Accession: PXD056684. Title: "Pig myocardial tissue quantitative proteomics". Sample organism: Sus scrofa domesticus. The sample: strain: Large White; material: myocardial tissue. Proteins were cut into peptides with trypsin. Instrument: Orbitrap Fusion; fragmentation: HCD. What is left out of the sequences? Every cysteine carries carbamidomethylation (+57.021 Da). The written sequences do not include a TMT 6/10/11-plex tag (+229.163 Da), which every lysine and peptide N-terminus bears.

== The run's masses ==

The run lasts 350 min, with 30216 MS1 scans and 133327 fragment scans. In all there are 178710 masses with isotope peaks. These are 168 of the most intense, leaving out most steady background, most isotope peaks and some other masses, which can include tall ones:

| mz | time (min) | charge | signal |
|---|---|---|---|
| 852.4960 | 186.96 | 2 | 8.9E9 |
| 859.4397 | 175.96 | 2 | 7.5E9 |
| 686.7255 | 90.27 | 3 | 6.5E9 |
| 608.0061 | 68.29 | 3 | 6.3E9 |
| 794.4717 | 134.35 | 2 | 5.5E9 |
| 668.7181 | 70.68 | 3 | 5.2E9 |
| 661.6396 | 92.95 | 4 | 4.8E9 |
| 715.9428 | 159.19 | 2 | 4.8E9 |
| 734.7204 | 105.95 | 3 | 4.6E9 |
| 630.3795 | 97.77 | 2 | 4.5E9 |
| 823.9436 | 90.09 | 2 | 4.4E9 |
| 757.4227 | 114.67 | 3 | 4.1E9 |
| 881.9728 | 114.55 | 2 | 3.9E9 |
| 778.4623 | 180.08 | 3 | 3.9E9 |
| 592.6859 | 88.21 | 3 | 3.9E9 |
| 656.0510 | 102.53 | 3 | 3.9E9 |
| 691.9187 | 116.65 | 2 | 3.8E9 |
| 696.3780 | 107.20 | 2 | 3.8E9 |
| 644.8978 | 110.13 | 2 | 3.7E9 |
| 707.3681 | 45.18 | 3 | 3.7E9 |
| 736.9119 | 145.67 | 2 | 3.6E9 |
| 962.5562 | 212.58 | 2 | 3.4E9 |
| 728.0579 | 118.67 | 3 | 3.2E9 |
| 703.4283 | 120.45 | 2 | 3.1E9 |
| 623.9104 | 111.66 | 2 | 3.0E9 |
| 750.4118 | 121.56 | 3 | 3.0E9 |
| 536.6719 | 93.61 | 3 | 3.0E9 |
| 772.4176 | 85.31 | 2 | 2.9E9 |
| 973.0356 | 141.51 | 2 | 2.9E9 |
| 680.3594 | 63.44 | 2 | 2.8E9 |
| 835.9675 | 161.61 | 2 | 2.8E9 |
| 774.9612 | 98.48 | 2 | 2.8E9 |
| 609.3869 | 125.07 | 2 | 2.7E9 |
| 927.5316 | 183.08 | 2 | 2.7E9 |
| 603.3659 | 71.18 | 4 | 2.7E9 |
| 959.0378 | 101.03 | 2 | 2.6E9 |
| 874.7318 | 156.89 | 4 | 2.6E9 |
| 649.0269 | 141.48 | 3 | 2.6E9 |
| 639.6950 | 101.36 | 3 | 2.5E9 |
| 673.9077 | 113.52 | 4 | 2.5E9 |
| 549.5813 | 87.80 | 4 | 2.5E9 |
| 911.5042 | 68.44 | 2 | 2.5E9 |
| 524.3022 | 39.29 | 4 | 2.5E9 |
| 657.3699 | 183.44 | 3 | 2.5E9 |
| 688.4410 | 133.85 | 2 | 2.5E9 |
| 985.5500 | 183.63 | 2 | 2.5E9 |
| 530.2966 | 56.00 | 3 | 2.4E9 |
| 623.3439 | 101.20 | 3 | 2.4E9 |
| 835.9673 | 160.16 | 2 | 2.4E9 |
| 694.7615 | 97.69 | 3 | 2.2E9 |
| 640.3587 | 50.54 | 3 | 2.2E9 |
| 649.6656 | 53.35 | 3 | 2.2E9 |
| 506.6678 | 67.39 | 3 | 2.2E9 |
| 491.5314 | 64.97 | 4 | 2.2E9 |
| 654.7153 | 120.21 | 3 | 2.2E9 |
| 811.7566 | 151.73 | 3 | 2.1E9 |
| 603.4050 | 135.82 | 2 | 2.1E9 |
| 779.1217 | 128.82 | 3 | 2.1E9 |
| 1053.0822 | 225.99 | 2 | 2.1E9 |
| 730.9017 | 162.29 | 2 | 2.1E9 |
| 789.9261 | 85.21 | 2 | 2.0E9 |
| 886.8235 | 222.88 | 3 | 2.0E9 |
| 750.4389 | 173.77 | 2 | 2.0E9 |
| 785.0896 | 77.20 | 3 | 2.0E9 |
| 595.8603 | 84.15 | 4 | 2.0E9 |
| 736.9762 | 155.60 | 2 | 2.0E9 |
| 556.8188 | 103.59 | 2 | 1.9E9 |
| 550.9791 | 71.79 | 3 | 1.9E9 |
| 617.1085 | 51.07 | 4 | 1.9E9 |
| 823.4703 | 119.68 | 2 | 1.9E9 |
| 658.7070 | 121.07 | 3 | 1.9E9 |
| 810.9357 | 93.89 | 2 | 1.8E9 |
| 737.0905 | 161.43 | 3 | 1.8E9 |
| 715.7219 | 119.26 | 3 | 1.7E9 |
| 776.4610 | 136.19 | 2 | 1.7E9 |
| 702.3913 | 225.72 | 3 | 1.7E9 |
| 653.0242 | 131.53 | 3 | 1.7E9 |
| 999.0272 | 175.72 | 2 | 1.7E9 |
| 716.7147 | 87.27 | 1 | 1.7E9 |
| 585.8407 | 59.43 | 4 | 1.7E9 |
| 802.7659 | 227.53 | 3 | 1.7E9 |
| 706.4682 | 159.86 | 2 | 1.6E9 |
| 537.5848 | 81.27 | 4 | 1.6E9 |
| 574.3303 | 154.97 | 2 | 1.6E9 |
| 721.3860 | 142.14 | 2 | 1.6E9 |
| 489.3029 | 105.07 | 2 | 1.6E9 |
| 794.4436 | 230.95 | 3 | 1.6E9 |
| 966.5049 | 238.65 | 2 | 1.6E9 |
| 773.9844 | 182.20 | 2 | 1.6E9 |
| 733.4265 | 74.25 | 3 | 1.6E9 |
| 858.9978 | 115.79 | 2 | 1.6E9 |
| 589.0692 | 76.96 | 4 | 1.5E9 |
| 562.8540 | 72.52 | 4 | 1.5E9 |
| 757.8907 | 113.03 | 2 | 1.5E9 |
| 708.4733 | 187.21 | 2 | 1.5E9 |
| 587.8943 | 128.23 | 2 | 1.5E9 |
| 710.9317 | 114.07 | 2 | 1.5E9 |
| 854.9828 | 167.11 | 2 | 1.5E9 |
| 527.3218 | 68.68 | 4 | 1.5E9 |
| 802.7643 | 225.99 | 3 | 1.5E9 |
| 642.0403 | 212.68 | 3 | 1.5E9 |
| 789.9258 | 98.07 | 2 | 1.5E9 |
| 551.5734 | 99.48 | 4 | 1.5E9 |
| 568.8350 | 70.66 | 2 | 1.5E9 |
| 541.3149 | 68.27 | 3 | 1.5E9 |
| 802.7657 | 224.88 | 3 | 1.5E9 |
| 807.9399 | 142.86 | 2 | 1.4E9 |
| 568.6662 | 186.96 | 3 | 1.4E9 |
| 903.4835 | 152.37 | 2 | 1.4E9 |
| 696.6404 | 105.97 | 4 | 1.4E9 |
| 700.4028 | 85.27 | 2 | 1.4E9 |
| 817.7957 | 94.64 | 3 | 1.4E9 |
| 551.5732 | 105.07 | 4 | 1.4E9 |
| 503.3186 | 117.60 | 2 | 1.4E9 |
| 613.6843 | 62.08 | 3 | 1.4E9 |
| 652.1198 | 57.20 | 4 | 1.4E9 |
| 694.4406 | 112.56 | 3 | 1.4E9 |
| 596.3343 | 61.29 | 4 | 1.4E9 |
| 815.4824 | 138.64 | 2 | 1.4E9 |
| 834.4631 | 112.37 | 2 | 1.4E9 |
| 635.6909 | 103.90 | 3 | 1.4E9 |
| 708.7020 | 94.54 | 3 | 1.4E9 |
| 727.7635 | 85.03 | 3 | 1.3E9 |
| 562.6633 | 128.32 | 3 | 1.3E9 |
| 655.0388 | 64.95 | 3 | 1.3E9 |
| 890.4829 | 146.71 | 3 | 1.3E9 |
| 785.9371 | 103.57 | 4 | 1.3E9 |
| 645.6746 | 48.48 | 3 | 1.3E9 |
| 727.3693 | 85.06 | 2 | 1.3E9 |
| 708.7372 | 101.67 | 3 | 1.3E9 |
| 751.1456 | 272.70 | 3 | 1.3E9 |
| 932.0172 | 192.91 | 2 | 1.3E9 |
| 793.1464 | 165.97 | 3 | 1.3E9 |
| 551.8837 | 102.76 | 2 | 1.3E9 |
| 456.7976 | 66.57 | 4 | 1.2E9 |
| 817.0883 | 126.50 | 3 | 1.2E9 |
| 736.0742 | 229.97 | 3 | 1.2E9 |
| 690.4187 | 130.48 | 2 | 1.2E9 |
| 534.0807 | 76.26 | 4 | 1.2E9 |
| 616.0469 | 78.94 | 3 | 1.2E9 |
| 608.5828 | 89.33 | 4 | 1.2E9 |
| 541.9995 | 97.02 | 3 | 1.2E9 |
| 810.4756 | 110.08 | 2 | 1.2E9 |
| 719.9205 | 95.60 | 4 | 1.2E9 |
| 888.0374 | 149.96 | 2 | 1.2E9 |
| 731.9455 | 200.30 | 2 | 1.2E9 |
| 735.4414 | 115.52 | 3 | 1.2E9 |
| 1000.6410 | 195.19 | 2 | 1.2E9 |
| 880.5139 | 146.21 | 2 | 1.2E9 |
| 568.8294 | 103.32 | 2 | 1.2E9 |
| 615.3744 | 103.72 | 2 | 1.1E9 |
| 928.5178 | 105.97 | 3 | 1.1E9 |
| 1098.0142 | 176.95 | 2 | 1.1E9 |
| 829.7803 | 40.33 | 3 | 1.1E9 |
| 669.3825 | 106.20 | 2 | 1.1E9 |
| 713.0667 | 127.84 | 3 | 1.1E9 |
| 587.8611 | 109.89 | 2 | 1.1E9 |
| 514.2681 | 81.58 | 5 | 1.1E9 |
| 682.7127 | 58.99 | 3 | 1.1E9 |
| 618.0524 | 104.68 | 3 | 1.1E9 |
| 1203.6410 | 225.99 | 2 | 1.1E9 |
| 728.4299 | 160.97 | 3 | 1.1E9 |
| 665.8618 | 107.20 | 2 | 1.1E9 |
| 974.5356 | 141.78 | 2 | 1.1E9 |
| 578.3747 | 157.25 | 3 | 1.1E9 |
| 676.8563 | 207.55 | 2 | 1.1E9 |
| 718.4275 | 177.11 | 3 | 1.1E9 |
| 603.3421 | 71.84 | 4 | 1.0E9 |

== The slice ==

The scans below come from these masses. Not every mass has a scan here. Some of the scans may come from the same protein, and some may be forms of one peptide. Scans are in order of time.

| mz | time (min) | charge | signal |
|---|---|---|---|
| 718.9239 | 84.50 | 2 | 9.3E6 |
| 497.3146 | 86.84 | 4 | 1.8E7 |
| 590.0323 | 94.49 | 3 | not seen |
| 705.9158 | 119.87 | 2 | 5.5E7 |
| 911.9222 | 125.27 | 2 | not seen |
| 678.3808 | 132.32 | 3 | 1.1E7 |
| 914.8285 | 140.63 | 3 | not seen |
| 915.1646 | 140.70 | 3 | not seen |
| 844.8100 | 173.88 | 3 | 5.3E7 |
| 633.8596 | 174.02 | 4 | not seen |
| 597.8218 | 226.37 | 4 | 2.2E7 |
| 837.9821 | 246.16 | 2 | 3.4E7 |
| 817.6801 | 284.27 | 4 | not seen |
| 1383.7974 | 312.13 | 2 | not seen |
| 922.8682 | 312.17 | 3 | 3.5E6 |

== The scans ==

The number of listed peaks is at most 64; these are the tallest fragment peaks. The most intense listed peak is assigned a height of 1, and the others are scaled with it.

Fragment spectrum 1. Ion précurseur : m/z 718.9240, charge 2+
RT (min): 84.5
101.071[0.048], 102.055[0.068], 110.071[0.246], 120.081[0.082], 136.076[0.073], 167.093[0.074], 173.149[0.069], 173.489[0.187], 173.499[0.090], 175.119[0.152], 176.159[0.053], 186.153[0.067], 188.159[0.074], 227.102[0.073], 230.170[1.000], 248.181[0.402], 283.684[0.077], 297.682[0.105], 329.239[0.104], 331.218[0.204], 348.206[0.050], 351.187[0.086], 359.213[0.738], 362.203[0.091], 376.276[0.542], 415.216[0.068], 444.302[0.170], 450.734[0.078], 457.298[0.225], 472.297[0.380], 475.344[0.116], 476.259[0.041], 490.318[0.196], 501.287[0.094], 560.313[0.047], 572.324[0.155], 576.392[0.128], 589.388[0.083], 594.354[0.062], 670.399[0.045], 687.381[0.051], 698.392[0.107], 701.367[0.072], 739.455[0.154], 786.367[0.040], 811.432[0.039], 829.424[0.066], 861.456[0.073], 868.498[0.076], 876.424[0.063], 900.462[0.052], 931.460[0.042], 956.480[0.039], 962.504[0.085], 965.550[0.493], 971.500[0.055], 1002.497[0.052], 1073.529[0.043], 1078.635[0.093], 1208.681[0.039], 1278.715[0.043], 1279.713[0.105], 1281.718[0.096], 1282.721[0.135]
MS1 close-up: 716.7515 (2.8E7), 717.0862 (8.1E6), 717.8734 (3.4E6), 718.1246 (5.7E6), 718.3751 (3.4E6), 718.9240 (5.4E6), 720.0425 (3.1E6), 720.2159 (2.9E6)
Top candidate: ELPEYTVK
Certainty: 99%
Ion assignments:
  376.276 y1
  475.344 y2
  576.392 y3
  739.455 y4
  868.498 y5
  965.550 y6
  1078.635 y7
  359.213 b1
  472.297 b2
  698.392 b4
  861.456 b5
  962.504 b6
  331.218 a1
  444.302 a2
  670.399 a4
  102.055 Imm-E
  136.076 Imm-Y
  230.170 cleaved tag

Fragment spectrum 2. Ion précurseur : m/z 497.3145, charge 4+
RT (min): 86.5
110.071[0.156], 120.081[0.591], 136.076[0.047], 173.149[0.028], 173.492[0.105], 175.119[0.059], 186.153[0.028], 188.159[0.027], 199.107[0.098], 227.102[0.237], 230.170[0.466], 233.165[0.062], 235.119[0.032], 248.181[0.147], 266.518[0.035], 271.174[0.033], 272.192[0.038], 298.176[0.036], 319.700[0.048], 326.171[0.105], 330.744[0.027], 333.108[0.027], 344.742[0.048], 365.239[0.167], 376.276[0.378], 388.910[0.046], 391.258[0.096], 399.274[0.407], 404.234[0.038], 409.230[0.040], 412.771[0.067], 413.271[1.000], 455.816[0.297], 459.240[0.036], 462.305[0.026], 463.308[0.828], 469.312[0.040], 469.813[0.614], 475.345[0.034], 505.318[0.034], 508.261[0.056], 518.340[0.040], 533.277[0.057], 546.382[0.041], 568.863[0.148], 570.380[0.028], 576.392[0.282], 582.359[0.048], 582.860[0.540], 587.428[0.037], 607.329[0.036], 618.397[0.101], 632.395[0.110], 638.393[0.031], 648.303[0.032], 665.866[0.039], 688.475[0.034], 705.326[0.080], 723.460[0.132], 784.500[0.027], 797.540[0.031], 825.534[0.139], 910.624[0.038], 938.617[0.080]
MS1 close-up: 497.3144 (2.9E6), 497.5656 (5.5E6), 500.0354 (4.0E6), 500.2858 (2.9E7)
Top candidate: KTHIPEVFLSK
Certainty: 99%
Ion assignments:
  376.276 y1
  463.308 y2
  576.392 y3
  723.460 y4
  587.428 b1
  688.475 b2
  344.742 b2^2
  825.534 b3
  413.271 b3^2
  938.617 b4
  469.813 b4^2
  518.340 b5^2
  582.860 b6^2
  388.910 b6^3
  632.395 b7^2
  797.540 a3
  910.624 a4
  199.107 internal PE-28
  227.102 internal PE
  326.171 internal PEV
  110.071 Imm-H
  120.081 Imm-F
  230.170 cleaved tag

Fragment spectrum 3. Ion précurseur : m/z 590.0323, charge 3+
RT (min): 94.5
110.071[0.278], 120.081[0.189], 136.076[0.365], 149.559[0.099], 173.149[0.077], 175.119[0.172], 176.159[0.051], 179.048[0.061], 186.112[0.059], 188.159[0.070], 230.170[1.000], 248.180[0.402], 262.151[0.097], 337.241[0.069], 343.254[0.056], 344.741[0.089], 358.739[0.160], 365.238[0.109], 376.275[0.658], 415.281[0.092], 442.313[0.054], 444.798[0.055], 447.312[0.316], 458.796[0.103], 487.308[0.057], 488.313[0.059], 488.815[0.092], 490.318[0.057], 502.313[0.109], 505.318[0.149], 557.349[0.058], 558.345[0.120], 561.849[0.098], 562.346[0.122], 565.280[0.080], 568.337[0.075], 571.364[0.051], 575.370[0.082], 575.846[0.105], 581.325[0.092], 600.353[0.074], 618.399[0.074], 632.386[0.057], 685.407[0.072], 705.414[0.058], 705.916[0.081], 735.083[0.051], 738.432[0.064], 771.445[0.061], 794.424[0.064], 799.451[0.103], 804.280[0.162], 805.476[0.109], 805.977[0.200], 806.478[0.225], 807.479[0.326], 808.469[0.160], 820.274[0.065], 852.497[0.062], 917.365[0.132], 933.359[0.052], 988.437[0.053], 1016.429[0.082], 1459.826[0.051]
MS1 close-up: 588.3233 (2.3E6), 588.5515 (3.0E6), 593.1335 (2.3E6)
Top candidate: KELSSFIEK
Certainty: 99%
Ion assignments:
  376.275 y1
  505.318 y2
  618.399 y3
  852.497 y5
  358.739 b2^2
  415.281 b3^2
  458.796 b4^2
  502.313 b5^2
  575.846 b6^2
  632.386 b7^2
  487.308 y2-18
  120.081 Imm-F
  230.170 cleaved tag

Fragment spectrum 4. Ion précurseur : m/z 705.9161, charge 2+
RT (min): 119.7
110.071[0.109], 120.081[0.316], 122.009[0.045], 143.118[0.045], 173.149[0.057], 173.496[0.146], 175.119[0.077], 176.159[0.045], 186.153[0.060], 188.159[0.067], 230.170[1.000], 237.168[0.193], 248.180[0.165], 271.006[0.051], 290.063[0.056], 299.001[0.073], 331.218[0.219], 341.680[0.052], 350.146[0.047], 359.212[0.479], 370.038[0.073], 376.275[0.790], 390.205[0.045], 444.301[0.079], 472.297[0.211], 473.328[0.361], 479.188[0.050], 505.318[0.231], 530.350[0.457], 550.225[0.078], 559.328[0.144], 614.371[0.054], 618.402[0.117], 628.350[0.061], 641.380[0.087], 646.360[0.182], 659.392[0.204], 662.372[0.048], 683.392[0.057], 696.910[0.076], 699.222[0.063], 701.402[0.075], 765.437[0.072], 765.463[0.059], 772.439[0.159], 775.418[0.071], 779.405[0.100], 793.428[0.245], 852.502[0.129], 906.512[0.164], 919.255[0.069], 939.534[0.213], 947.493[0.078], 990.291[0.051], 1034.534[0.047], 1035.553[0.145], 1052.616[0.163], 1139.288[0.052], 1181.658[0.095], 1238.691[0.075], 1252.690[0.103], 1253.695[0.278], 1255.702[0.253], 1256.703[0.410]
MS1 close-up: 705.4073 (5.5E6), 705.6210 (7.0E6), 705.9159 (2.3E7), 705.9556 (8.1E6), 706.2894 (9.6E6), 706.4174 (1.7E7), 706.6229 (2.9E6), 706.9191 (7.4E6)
Against scan 3, this peptide measures about 357.26 Da lighter. Recurring here: that scan's y1, y2, y3 and y5.
Top candidate: ELSSFIEK
Certainty: 99%
Ion assignments:
  376.275 y1
  505.318 y2
  618.402 y3
  765.463 y4
  852.502 y5
  939.534 y6
  1052.616 y7
  359.212 b1
  472.297 b2
  559.328 b3
  646.360 b4
  793.428 b5
  906.512 b6
  1035.553 b7
  628.350 b4-18
  775.418 b5-18
  331.218 a1
  444.301 a2
  765.437 a5
  696.910 precursor-18^2
  390.205 internal FIE
  120.081 Imm-F
  230.170 cleaved tag
Looks chimeric with: AELASAPVLSPAPPPESPR, charge 3, m/z 705.73; its peaks: y1 175.119, b4 614.371, b5 701.402, b6 772.439, y7 779.405, y9 947.493

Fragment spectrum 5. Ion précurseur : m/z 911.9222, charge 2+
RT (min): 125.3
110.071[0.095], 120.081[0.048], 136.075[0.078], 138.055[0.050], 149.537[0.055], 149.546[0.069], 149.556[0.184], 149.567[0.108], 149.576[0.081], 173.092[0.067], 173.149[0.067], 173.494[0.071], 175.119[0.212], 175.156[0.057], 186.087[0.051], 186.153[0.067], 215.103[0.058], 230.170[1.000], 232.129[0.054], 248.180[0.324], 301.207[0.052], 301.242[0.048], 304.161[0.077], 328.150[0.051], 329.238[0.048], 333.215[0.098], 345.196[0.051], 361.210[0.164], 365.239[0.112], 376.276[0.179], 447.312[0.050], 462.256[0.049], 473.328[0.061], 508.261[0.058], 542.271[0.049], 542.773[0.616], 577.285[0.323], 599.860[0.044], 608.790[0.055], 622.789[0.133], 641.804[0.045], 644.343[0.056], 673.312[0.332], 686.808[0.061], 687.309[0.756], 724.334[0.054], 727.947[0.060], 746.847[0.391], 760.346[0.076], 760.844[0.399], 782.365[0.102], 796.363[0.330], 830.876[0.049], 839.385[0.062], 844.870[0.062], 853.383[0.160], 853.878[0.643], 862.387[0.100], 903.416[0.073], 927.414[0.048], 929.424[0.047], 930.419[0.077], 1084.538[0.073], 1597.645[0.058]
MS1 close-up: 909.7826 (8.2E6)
Top candidate: no reliable match

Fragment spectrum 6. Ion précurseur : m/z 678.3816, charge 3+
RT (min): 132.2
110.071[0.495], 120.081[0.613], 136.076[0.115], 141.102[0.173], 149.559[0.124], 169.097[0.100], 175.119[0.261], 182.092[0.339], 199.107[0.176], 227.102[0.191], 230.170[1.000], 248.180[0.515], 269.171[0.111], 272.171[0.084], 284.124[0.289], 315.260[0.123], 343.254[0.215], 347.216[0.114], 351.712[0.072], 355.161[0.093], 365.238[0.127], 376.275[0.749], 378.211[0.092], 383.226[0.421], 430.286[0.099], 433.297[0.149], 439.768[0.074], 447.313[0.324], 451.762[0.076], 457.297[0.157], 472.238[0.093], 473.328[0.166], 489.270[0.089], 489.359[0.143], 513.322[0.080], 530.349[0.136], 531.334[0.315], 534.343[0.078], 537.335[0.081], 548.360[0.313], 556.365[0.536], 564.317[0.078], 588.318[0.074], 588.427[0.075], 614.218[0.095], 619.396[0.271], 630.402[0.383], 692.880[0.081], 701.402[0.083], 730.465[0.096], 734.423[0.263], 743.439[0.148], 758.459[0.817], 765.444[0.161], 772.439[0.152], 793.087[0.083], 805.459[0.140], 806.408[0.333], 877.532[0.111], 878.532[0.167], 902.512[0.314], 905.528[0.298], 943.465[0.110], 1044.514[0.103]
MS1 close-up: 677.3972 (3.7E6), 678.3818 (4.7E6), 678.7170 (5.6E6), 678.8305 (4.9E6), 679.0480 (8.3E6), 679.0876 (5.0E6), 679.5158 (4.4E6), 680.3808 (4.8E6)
Top candidate: ISTVQFPEPADATAK
Certainty: 99%
Ion assignments:
  376.275 y1
  447.313 y2
  548.360 y3
  619.396 y4
  734.423 y5
  805.459 y6
  902.512 y7
  451.762 y7^2
  343.254 b1
  430.286 b2
  531.334 b3
  630.402 b4
  758.459 b5
  905.528 b6
  530.349 y3-18
  513.322 b3-18
  315.260 a1
  730.465 a5
  877.532 a6
  284.124 internal PAD
  355.161 internal PADA
  120.081 Imm-F
  230.170 cleaved tag

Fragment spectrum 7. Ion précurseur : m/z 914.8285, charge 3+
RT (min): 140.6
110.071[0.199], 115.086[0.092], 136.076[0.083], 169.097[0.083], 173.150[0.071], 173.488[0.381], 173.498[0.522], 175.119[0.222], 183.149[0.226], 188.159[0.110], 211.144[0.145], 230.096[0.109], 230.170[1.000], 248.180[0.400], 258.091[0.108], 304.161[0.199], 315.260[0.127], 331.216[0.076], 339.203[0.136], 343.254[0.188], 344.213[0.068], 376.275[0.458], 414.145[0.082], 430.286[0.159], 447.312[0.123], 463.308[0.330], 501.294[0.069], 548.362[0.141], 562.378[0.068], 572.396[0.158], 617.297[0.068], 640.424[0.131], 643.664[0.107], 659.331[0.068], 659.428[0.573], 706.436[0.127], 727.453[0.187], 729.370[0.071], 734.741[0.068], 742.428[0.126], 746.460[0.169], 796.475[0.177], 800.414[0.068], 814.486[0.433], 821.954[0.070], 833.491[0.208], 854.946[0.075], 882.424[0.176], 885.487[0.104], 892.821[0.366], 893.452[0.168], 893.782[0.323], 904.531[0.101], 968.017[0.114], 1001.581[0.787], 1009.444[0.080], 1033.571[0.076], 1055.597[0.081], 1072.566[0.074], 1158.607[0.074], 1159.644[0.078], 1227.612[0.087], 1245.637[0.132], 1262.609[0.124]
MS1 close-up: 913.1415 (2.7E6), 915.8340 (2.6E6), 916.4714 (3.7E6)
Top candidate: ISPLSSPCSSPLQGTPASSPVSK
Certainty: 99%
Ion assignments:
  376.275 y1
  463.308 y2
  562.378 y3
  659.428 y4
  746.460 y5
  833.491 y6
  904.531 y7
  1001.581 y8
  501.294 y8^2
  1159.644 y10
  343.254 b1
  430.286 b2
  640.424 b4
  727.453 b5
  814.486 b6
  1158.607 b9
  1245.637 b10
  796.475 b6-18
  1227.612 b10-18
  315.260 a1
  339.203 internal PLQ
  230.170 cleaved tag

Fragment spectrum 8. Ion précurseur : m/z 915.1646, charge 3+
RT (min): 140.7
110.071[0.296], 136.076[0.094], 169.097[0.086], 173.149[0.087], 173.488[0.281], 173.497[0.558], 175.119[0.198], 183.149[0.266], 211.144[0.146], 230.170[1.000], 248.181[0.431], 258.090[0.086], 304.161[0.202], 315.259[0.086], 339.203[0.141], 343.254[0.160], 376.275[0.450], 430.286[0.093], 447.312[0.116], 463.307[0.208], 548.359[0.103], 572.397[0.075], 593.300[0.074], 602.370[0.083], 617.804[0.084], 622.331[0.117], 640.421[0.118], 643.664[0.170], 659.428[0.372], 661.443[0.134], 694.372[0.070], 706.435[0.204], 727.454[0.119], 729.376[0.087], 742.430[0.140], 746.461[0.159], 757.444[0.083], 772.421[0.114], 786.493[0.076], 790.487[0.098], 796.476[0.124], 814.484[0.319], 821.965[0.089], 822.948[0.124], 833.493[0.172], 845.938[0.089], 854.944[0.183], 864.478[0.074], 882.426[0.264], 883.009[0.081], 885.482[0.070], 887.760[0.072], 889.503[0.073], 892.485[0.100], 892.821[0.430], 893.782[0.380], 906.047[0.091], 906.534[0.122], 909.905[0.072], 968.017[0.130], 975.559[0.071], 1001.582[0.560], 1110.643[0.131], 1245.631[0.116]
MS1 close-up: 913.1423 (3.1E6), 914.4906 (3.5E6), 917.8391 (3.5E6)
Top candidate: ISPLSSPCSSPLQGTPASSPVSK at M+1
Certainty: 99%
Ion assignments:
  376.275 y1
  463.307 y2
  659.428 y4
  746.461 y5
  833.493 y6
  1001.582 y8
  343.254 b1
  430.286 b2
  640.421 b4
  727.454 b5
  814.484 b6
  1245.631 b10
  796.476 b6-18
  315.259 a1
  786.493 a6
  339.203 internal PLQ
  230.170 cleaved tag

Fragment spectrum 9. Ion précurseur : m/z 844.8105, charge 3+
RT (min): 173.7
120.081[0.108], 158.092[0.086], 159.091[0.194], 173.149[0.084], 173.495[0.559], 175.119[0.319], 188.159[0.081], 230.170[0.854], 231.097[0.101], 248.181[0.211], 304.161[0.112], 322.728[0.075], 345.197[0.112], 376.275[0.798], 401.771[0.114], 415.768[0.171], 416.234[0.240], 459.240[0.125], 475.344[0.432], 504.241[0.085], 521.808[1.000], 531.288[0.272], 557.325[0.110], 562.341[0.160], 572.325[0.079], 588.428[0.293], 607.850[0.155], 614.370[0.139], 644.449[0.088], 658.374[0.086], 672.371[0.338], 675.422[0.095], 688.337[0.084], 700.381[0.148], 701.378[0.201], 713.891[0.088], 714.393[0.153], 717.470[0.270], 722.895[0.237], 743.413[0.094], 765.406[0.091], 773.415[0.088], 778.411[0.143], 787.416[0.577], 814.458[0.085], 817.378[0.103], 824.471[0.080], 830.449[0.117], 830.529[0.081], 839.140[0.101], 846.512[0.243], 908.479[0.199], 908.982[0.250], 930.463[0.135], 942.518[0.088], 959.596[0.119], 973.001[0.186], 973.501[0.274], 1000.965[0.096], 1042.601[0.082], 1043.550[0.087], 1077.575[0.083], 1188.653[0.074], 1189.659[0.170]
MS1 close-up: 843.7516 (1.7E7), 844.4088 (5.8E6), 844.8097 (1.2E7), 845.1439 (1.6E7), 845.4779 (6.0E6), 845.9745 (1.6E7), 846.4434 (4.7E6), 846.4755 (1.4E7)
Top candidate: GKWPDATETELEELVK
Certainty: 99%
Ion assignments:
  376.275 y1
  475.344 y2
  588.428 y3
  717.470 y4
  846.512 y5
  959.596 y6
  644.449 b2
  322.728 b2^2
  830.529 b3
  415.768 b3^2
  1042.601 b5
  521.808 b5^2
  557.325 b6^2
  607.850 b7^2
  672.371 b8^2
  722.895 b9^2
  787.416 b10^2
  908.479 b12^2
  973.001 b13^2
  713.891 b9-18^2
  778.411 b10-18^2
  839.140 precursor-17^3
  231.097 internal TE
  159.091 Imm-W
  230.170 cleaved tag
  714.393 b9-18^2 isotope
  908.982 b12^2 isotope
  973.501 b13^2 isotope

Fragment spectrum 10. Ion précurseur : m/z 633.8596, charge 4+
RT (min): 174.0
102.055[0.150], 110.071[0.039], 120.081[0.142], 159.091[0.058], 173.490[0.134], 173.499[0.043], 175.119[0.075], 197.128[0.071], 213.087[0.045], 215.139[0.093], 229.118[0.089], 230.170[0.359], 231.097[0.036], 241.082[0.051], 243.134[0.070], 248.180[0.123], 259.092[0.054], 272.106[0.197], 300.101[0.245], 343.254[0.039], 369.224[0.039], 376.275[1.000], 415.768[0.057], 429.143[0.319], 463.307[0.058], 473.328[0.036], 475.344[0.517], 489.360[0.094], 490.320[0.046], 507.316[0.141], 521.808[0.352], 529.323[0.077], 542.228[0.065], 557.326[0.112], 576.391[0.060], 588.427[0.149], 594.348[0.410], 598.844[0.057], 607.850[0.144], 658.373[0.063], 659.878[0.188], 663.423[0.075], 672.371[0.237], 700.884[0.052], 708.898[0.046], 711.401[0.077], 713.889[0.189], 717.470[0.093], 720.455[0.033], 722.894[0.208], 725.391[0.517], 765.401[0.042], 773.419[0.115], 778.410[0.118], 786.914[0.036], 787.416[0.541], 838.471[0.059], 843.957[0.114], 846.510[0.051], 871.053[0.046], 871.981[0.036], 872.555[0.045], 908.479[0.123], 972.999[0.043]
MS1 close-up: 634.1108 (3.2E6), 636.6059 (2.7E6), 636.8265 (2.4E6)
The same neutral mass as scan 9, at another charge and at about the same time. Recurring here: that scan's b10^2, b12^2, b13^2, y1, y2, y3, y4 and y5.
Top candidate: GKWPDATETELEELVK
Certainty: 99%
Ion assignments:
  376.275 y1
  475.344 y2
  588.427 y3
  717.470 y4
  846.510 y5
  415.768 b3^2
  521.808 b5^2
  557.326 b6^2
  607.850 b7^2
  672.371 b8^2
  722.894 b9^2
  787.416 b10^2
  843.957 b11^2
  908.479 b12^2
  972.999 b13^2
  598.844 b7-18^2
  713.889 b9-18^2
  778.410 b10-18^2
  213.087 internal PD
  215.139 internal EL-28
  231.097 internal TE
  241.082 internal EE-18
  243.134 internal EL
  259.092 internal EE
  102.055 Imm-E
  159.091 Imm-W
  230.170 cleaved tag

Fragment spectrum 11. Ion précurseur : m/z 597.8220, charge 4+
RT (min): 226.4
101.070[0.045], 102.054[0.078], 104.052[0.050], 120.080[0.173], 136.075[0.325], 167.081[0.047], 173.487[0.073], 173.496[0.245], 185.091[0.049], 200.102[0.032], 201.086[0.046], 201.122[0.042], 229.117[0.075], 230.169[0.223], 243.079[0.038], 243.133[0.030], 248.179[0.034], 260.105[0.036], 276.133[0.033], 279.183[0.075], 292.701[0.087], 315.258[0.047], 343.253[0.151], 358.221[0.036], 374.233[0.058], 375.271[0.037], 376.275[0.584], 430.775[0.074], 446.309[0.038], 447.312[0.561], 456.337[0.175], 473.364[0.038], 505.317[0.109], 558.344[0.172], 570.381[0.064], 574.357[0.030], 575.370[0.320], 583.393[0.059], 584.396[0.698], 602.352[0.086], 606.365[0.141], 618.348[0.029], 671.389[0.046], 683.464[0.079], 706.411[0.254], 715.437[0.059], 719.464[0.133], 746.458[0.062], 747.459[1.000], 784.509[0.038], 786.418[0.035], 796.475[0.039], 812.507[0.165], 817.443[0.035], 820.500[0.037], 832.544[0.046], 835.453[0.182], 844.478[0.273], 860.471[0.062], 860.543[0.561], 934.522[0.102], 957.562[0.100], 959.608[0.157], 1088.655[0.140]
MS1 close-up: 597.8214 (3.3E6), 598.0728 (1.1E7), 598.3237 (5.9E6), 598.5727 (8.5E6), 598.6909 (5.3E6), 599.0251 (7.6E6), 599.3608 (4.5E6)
Top candidate: unassigned
A peptide near this m/z would explain some peaks: IIQYIVEMQAK, charge 3, m/z 598.69; its peaks: y1 376.275, y2 447.312, b2 456.337, y3 575.370, b3 584.396, y4 706.411, b4 747.459, y5 835.453, b5 860.543, y6 934.522, b6 959.608, b7 1088.655

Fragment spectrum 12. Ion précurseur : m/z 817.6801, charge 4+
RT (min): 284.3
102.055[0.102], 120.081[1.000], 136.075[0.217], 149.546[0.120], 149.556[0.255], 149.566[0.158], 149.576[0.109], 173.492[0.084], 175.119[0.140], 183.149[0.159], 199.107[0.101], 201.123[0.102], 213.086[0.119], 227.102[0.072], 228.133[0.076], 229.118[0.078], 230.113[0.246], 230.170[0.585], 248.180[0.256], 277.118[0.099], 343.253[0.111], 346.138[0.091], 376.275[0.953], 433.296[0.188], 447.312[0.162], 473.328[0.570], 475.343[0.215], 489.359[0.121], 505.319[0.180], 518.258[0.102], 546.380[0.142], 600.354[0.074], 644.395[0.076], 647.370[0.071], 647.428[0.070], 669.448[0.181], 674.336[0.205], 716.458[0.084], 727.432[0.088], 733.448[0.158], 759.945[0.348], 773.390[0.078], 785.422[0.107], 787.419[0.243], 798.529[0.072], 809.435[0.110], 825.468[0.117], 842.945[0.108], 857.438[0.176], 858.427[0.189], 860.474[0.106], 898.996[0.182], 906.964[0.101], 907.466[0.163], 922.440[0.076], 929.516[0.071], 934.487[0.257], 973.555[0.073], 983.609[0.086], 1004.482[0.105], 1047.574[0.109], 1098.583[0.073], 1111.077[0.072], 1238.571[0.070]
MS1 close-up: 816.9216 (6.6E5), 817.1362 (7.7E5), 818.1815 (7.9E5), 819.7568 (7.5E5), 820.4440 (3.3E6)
Top candidate: TPMDIFICTYFMPAAPRPELPDVK
Certainty: 90%
Ion assignments:
  376.275 y1
  475.343 y2
  759.945 y12^2
  825.468 y13^2
  898.996 y14^2
  1111.077 y17^2
  674.336 b4
  787.419 b5
  934.487 b6
  1047.574 b7
  102.055 Imm-E
  120.081 Imm-F
  136.075 Imm-Y
  230.170 cleaved tag

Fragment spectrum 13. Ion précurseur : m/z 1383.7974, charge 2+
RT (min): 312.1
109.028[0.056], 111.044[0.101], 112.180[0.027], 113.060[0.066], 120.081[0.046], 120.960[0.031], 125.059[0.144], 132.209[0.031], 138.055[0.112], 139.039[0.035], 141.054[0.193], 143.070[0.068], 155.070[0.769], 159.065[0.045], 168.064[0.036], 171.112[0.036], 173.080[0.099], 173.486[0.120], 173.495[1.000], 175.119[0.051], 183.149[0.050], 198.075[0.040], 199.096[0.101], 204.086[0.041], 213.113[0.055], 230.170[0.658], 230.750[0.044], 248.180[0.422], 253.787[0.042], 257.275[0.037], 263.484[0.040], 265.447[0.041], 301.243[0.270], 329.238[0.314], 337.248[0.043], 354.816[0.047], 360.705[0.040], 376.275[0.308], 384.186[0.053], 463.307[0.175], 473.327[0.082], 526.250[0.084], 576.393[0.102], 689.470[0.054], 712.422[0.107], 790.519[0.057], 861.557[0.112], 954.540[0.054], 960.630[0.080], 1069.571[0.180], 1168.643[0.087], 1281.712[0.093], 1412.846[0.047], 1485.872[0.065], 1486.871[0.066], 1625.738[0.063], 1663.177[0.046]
Top candidate: VPTANLEDVLPLAEDVATILSK
Certainty: 99%
Ion assignments:
  376.275 y1
  463.307 y2
  576.393 y3
  689.470 y4
  790.519 y5
  861.557 y6
  960.630 y7
  1485.872 y12
  329.238 b1
  712.422 b5
  954.540 b7
  1069.571 b8
  1168.643 b9
  1281.712 b10
  301.243 a1
  384.186 internal PTAN
  526.250 internal PLAED
  230.170 cleaved tag
  1486.871 y12 isotope

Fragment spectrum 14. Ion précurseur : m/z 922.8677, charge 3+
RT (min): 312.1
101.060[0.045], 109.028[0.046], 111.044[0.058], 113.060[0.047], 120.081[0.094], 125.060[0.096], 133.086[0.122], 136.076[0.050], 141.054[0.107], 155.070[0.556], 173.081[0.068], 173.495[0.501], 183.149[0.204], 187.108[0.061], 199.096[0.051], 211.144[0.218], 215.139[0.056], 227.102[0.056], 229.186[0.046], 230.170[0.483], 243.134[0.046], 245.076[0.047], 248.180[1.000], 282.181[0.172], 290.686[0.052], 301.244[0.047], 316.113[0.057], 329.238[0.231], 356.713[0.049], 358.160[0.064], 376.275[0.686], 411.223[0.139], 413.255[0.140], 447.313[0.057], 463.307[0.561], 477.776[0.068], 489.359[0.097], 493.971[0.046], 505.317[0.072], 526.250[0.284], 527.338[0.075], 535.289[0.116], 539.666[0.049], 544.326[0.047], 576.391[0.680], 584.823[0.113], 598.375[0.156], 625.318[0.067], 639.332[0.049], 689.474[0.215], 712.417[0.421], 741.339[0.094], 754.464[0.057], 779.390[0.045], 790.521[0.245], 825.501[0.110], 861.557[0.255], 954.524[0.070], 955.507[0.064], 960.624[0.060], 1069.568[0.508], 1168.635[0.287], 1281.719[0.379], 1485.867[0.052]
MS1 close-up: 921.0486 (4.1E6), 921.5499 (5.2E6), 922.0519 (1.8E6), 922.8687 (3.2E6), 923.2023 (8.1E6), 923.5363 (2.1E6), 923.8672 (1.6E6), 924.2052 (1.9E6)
Same neutral mass as scan 13, in a different charge state and at about the same time. Shared peaks include that scan's y1, y2, y3, y4, y5, y6, y7 and y12.
Top candidate: VPTANLEDVLPLAEDVATILSK
Certainty: 99%
Ion assignments:
  376.275 y1
  463.307 y2
  576.391 y3
  689.474 y4
  790.521 y5
  861.557 y6
  960.624 y7
  1485.867 y12
  329.238 b1
  527.338 b3
  598.375 b4
  712.417 b5
  825.501 b6
  1069.568 b8
  1168.635 b9
  1281.719 b10
  301.244 a1
  183.149 internal LP-28
  211.144 internal LP
  215.139 internal TI
  243.134 internal LE
  245.076 internal ED
  282.181 internal PLA
  316.113 internal AED
  358.160 internal LED
  411.223 internal PLAE
  526.250 internal PLAED
  625.318 internal PLAEDV
  230.170 cleaved tag

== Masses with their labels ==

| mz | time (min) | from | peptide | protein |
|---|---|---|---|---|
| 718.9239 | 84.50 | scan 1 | ELPEYTVK | Vitamin D-binding protein (A0A8D0T3D6) |
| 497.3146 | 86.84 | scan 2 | KTHIPEVFLSK | Vitamin D-binding protein (A0A8D0T3D6) |
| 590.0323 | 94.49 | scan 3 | KELSSFIEK | Vitamin D-binding protein (A0A8D0T3D6) |
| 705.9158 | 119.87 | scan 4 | ELSSFIEK | Vitamin D-binding protein (A0A8D0T3D6) |
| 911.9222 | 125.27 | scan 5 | no label | - |
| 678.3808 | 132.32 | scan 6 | ISTVQFPEPADATAK | PDE3A |
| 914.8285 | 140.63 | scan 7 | ISPLSSPCSSPLQGTPASSPVSK | PDE3A |
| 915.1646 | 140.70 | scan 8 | ISPLSSPCSSPLQGTPASSPVSK at M+1 | PDE3A |
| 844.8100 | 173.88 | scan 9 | GKWPDATETELEELVK | Vitamin D-binding protein (A0A8D0T3D6) |
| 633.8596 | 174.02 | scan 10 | GKWPDATETELEELVK | Vitamin D-binding protein (A0A8D0T3D6) |
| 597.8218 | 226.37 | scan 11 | no label | - |
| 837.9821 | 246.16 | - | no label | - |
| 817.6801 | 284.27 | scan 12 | TPMDIFICTYFMPAAPRPELPDVK | Vitamin D-binding protein (A0A8D0T3D6) |
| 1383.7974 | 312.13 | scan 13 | VPTANLEDVLPLAEDVATILSK | Vitamin D-binding protein (A0A8D0T3D6) |
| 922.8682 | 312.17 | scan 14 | VPTANLEDVLPLAEDVATILSK | Vitamin D-binding protein (A0A8D0T3D6) |

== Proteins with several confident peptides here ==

- Scans 1, 2, 3, 4, 9, 10, 12, 13 and 14: 7 peptides of Vitamin D-binding protein (GC, A0A8D0T3D6). These scans cover residues 255-276, 289-296, 316-339, 365-375, 406-414 and 440-455 of its 485 residues.
- Scans 6, 7 and 8: 2 peptides of Phosphodiesterase (PDE3A, I3L6S5). These scans cover residues 523-560 of its 1145 residues.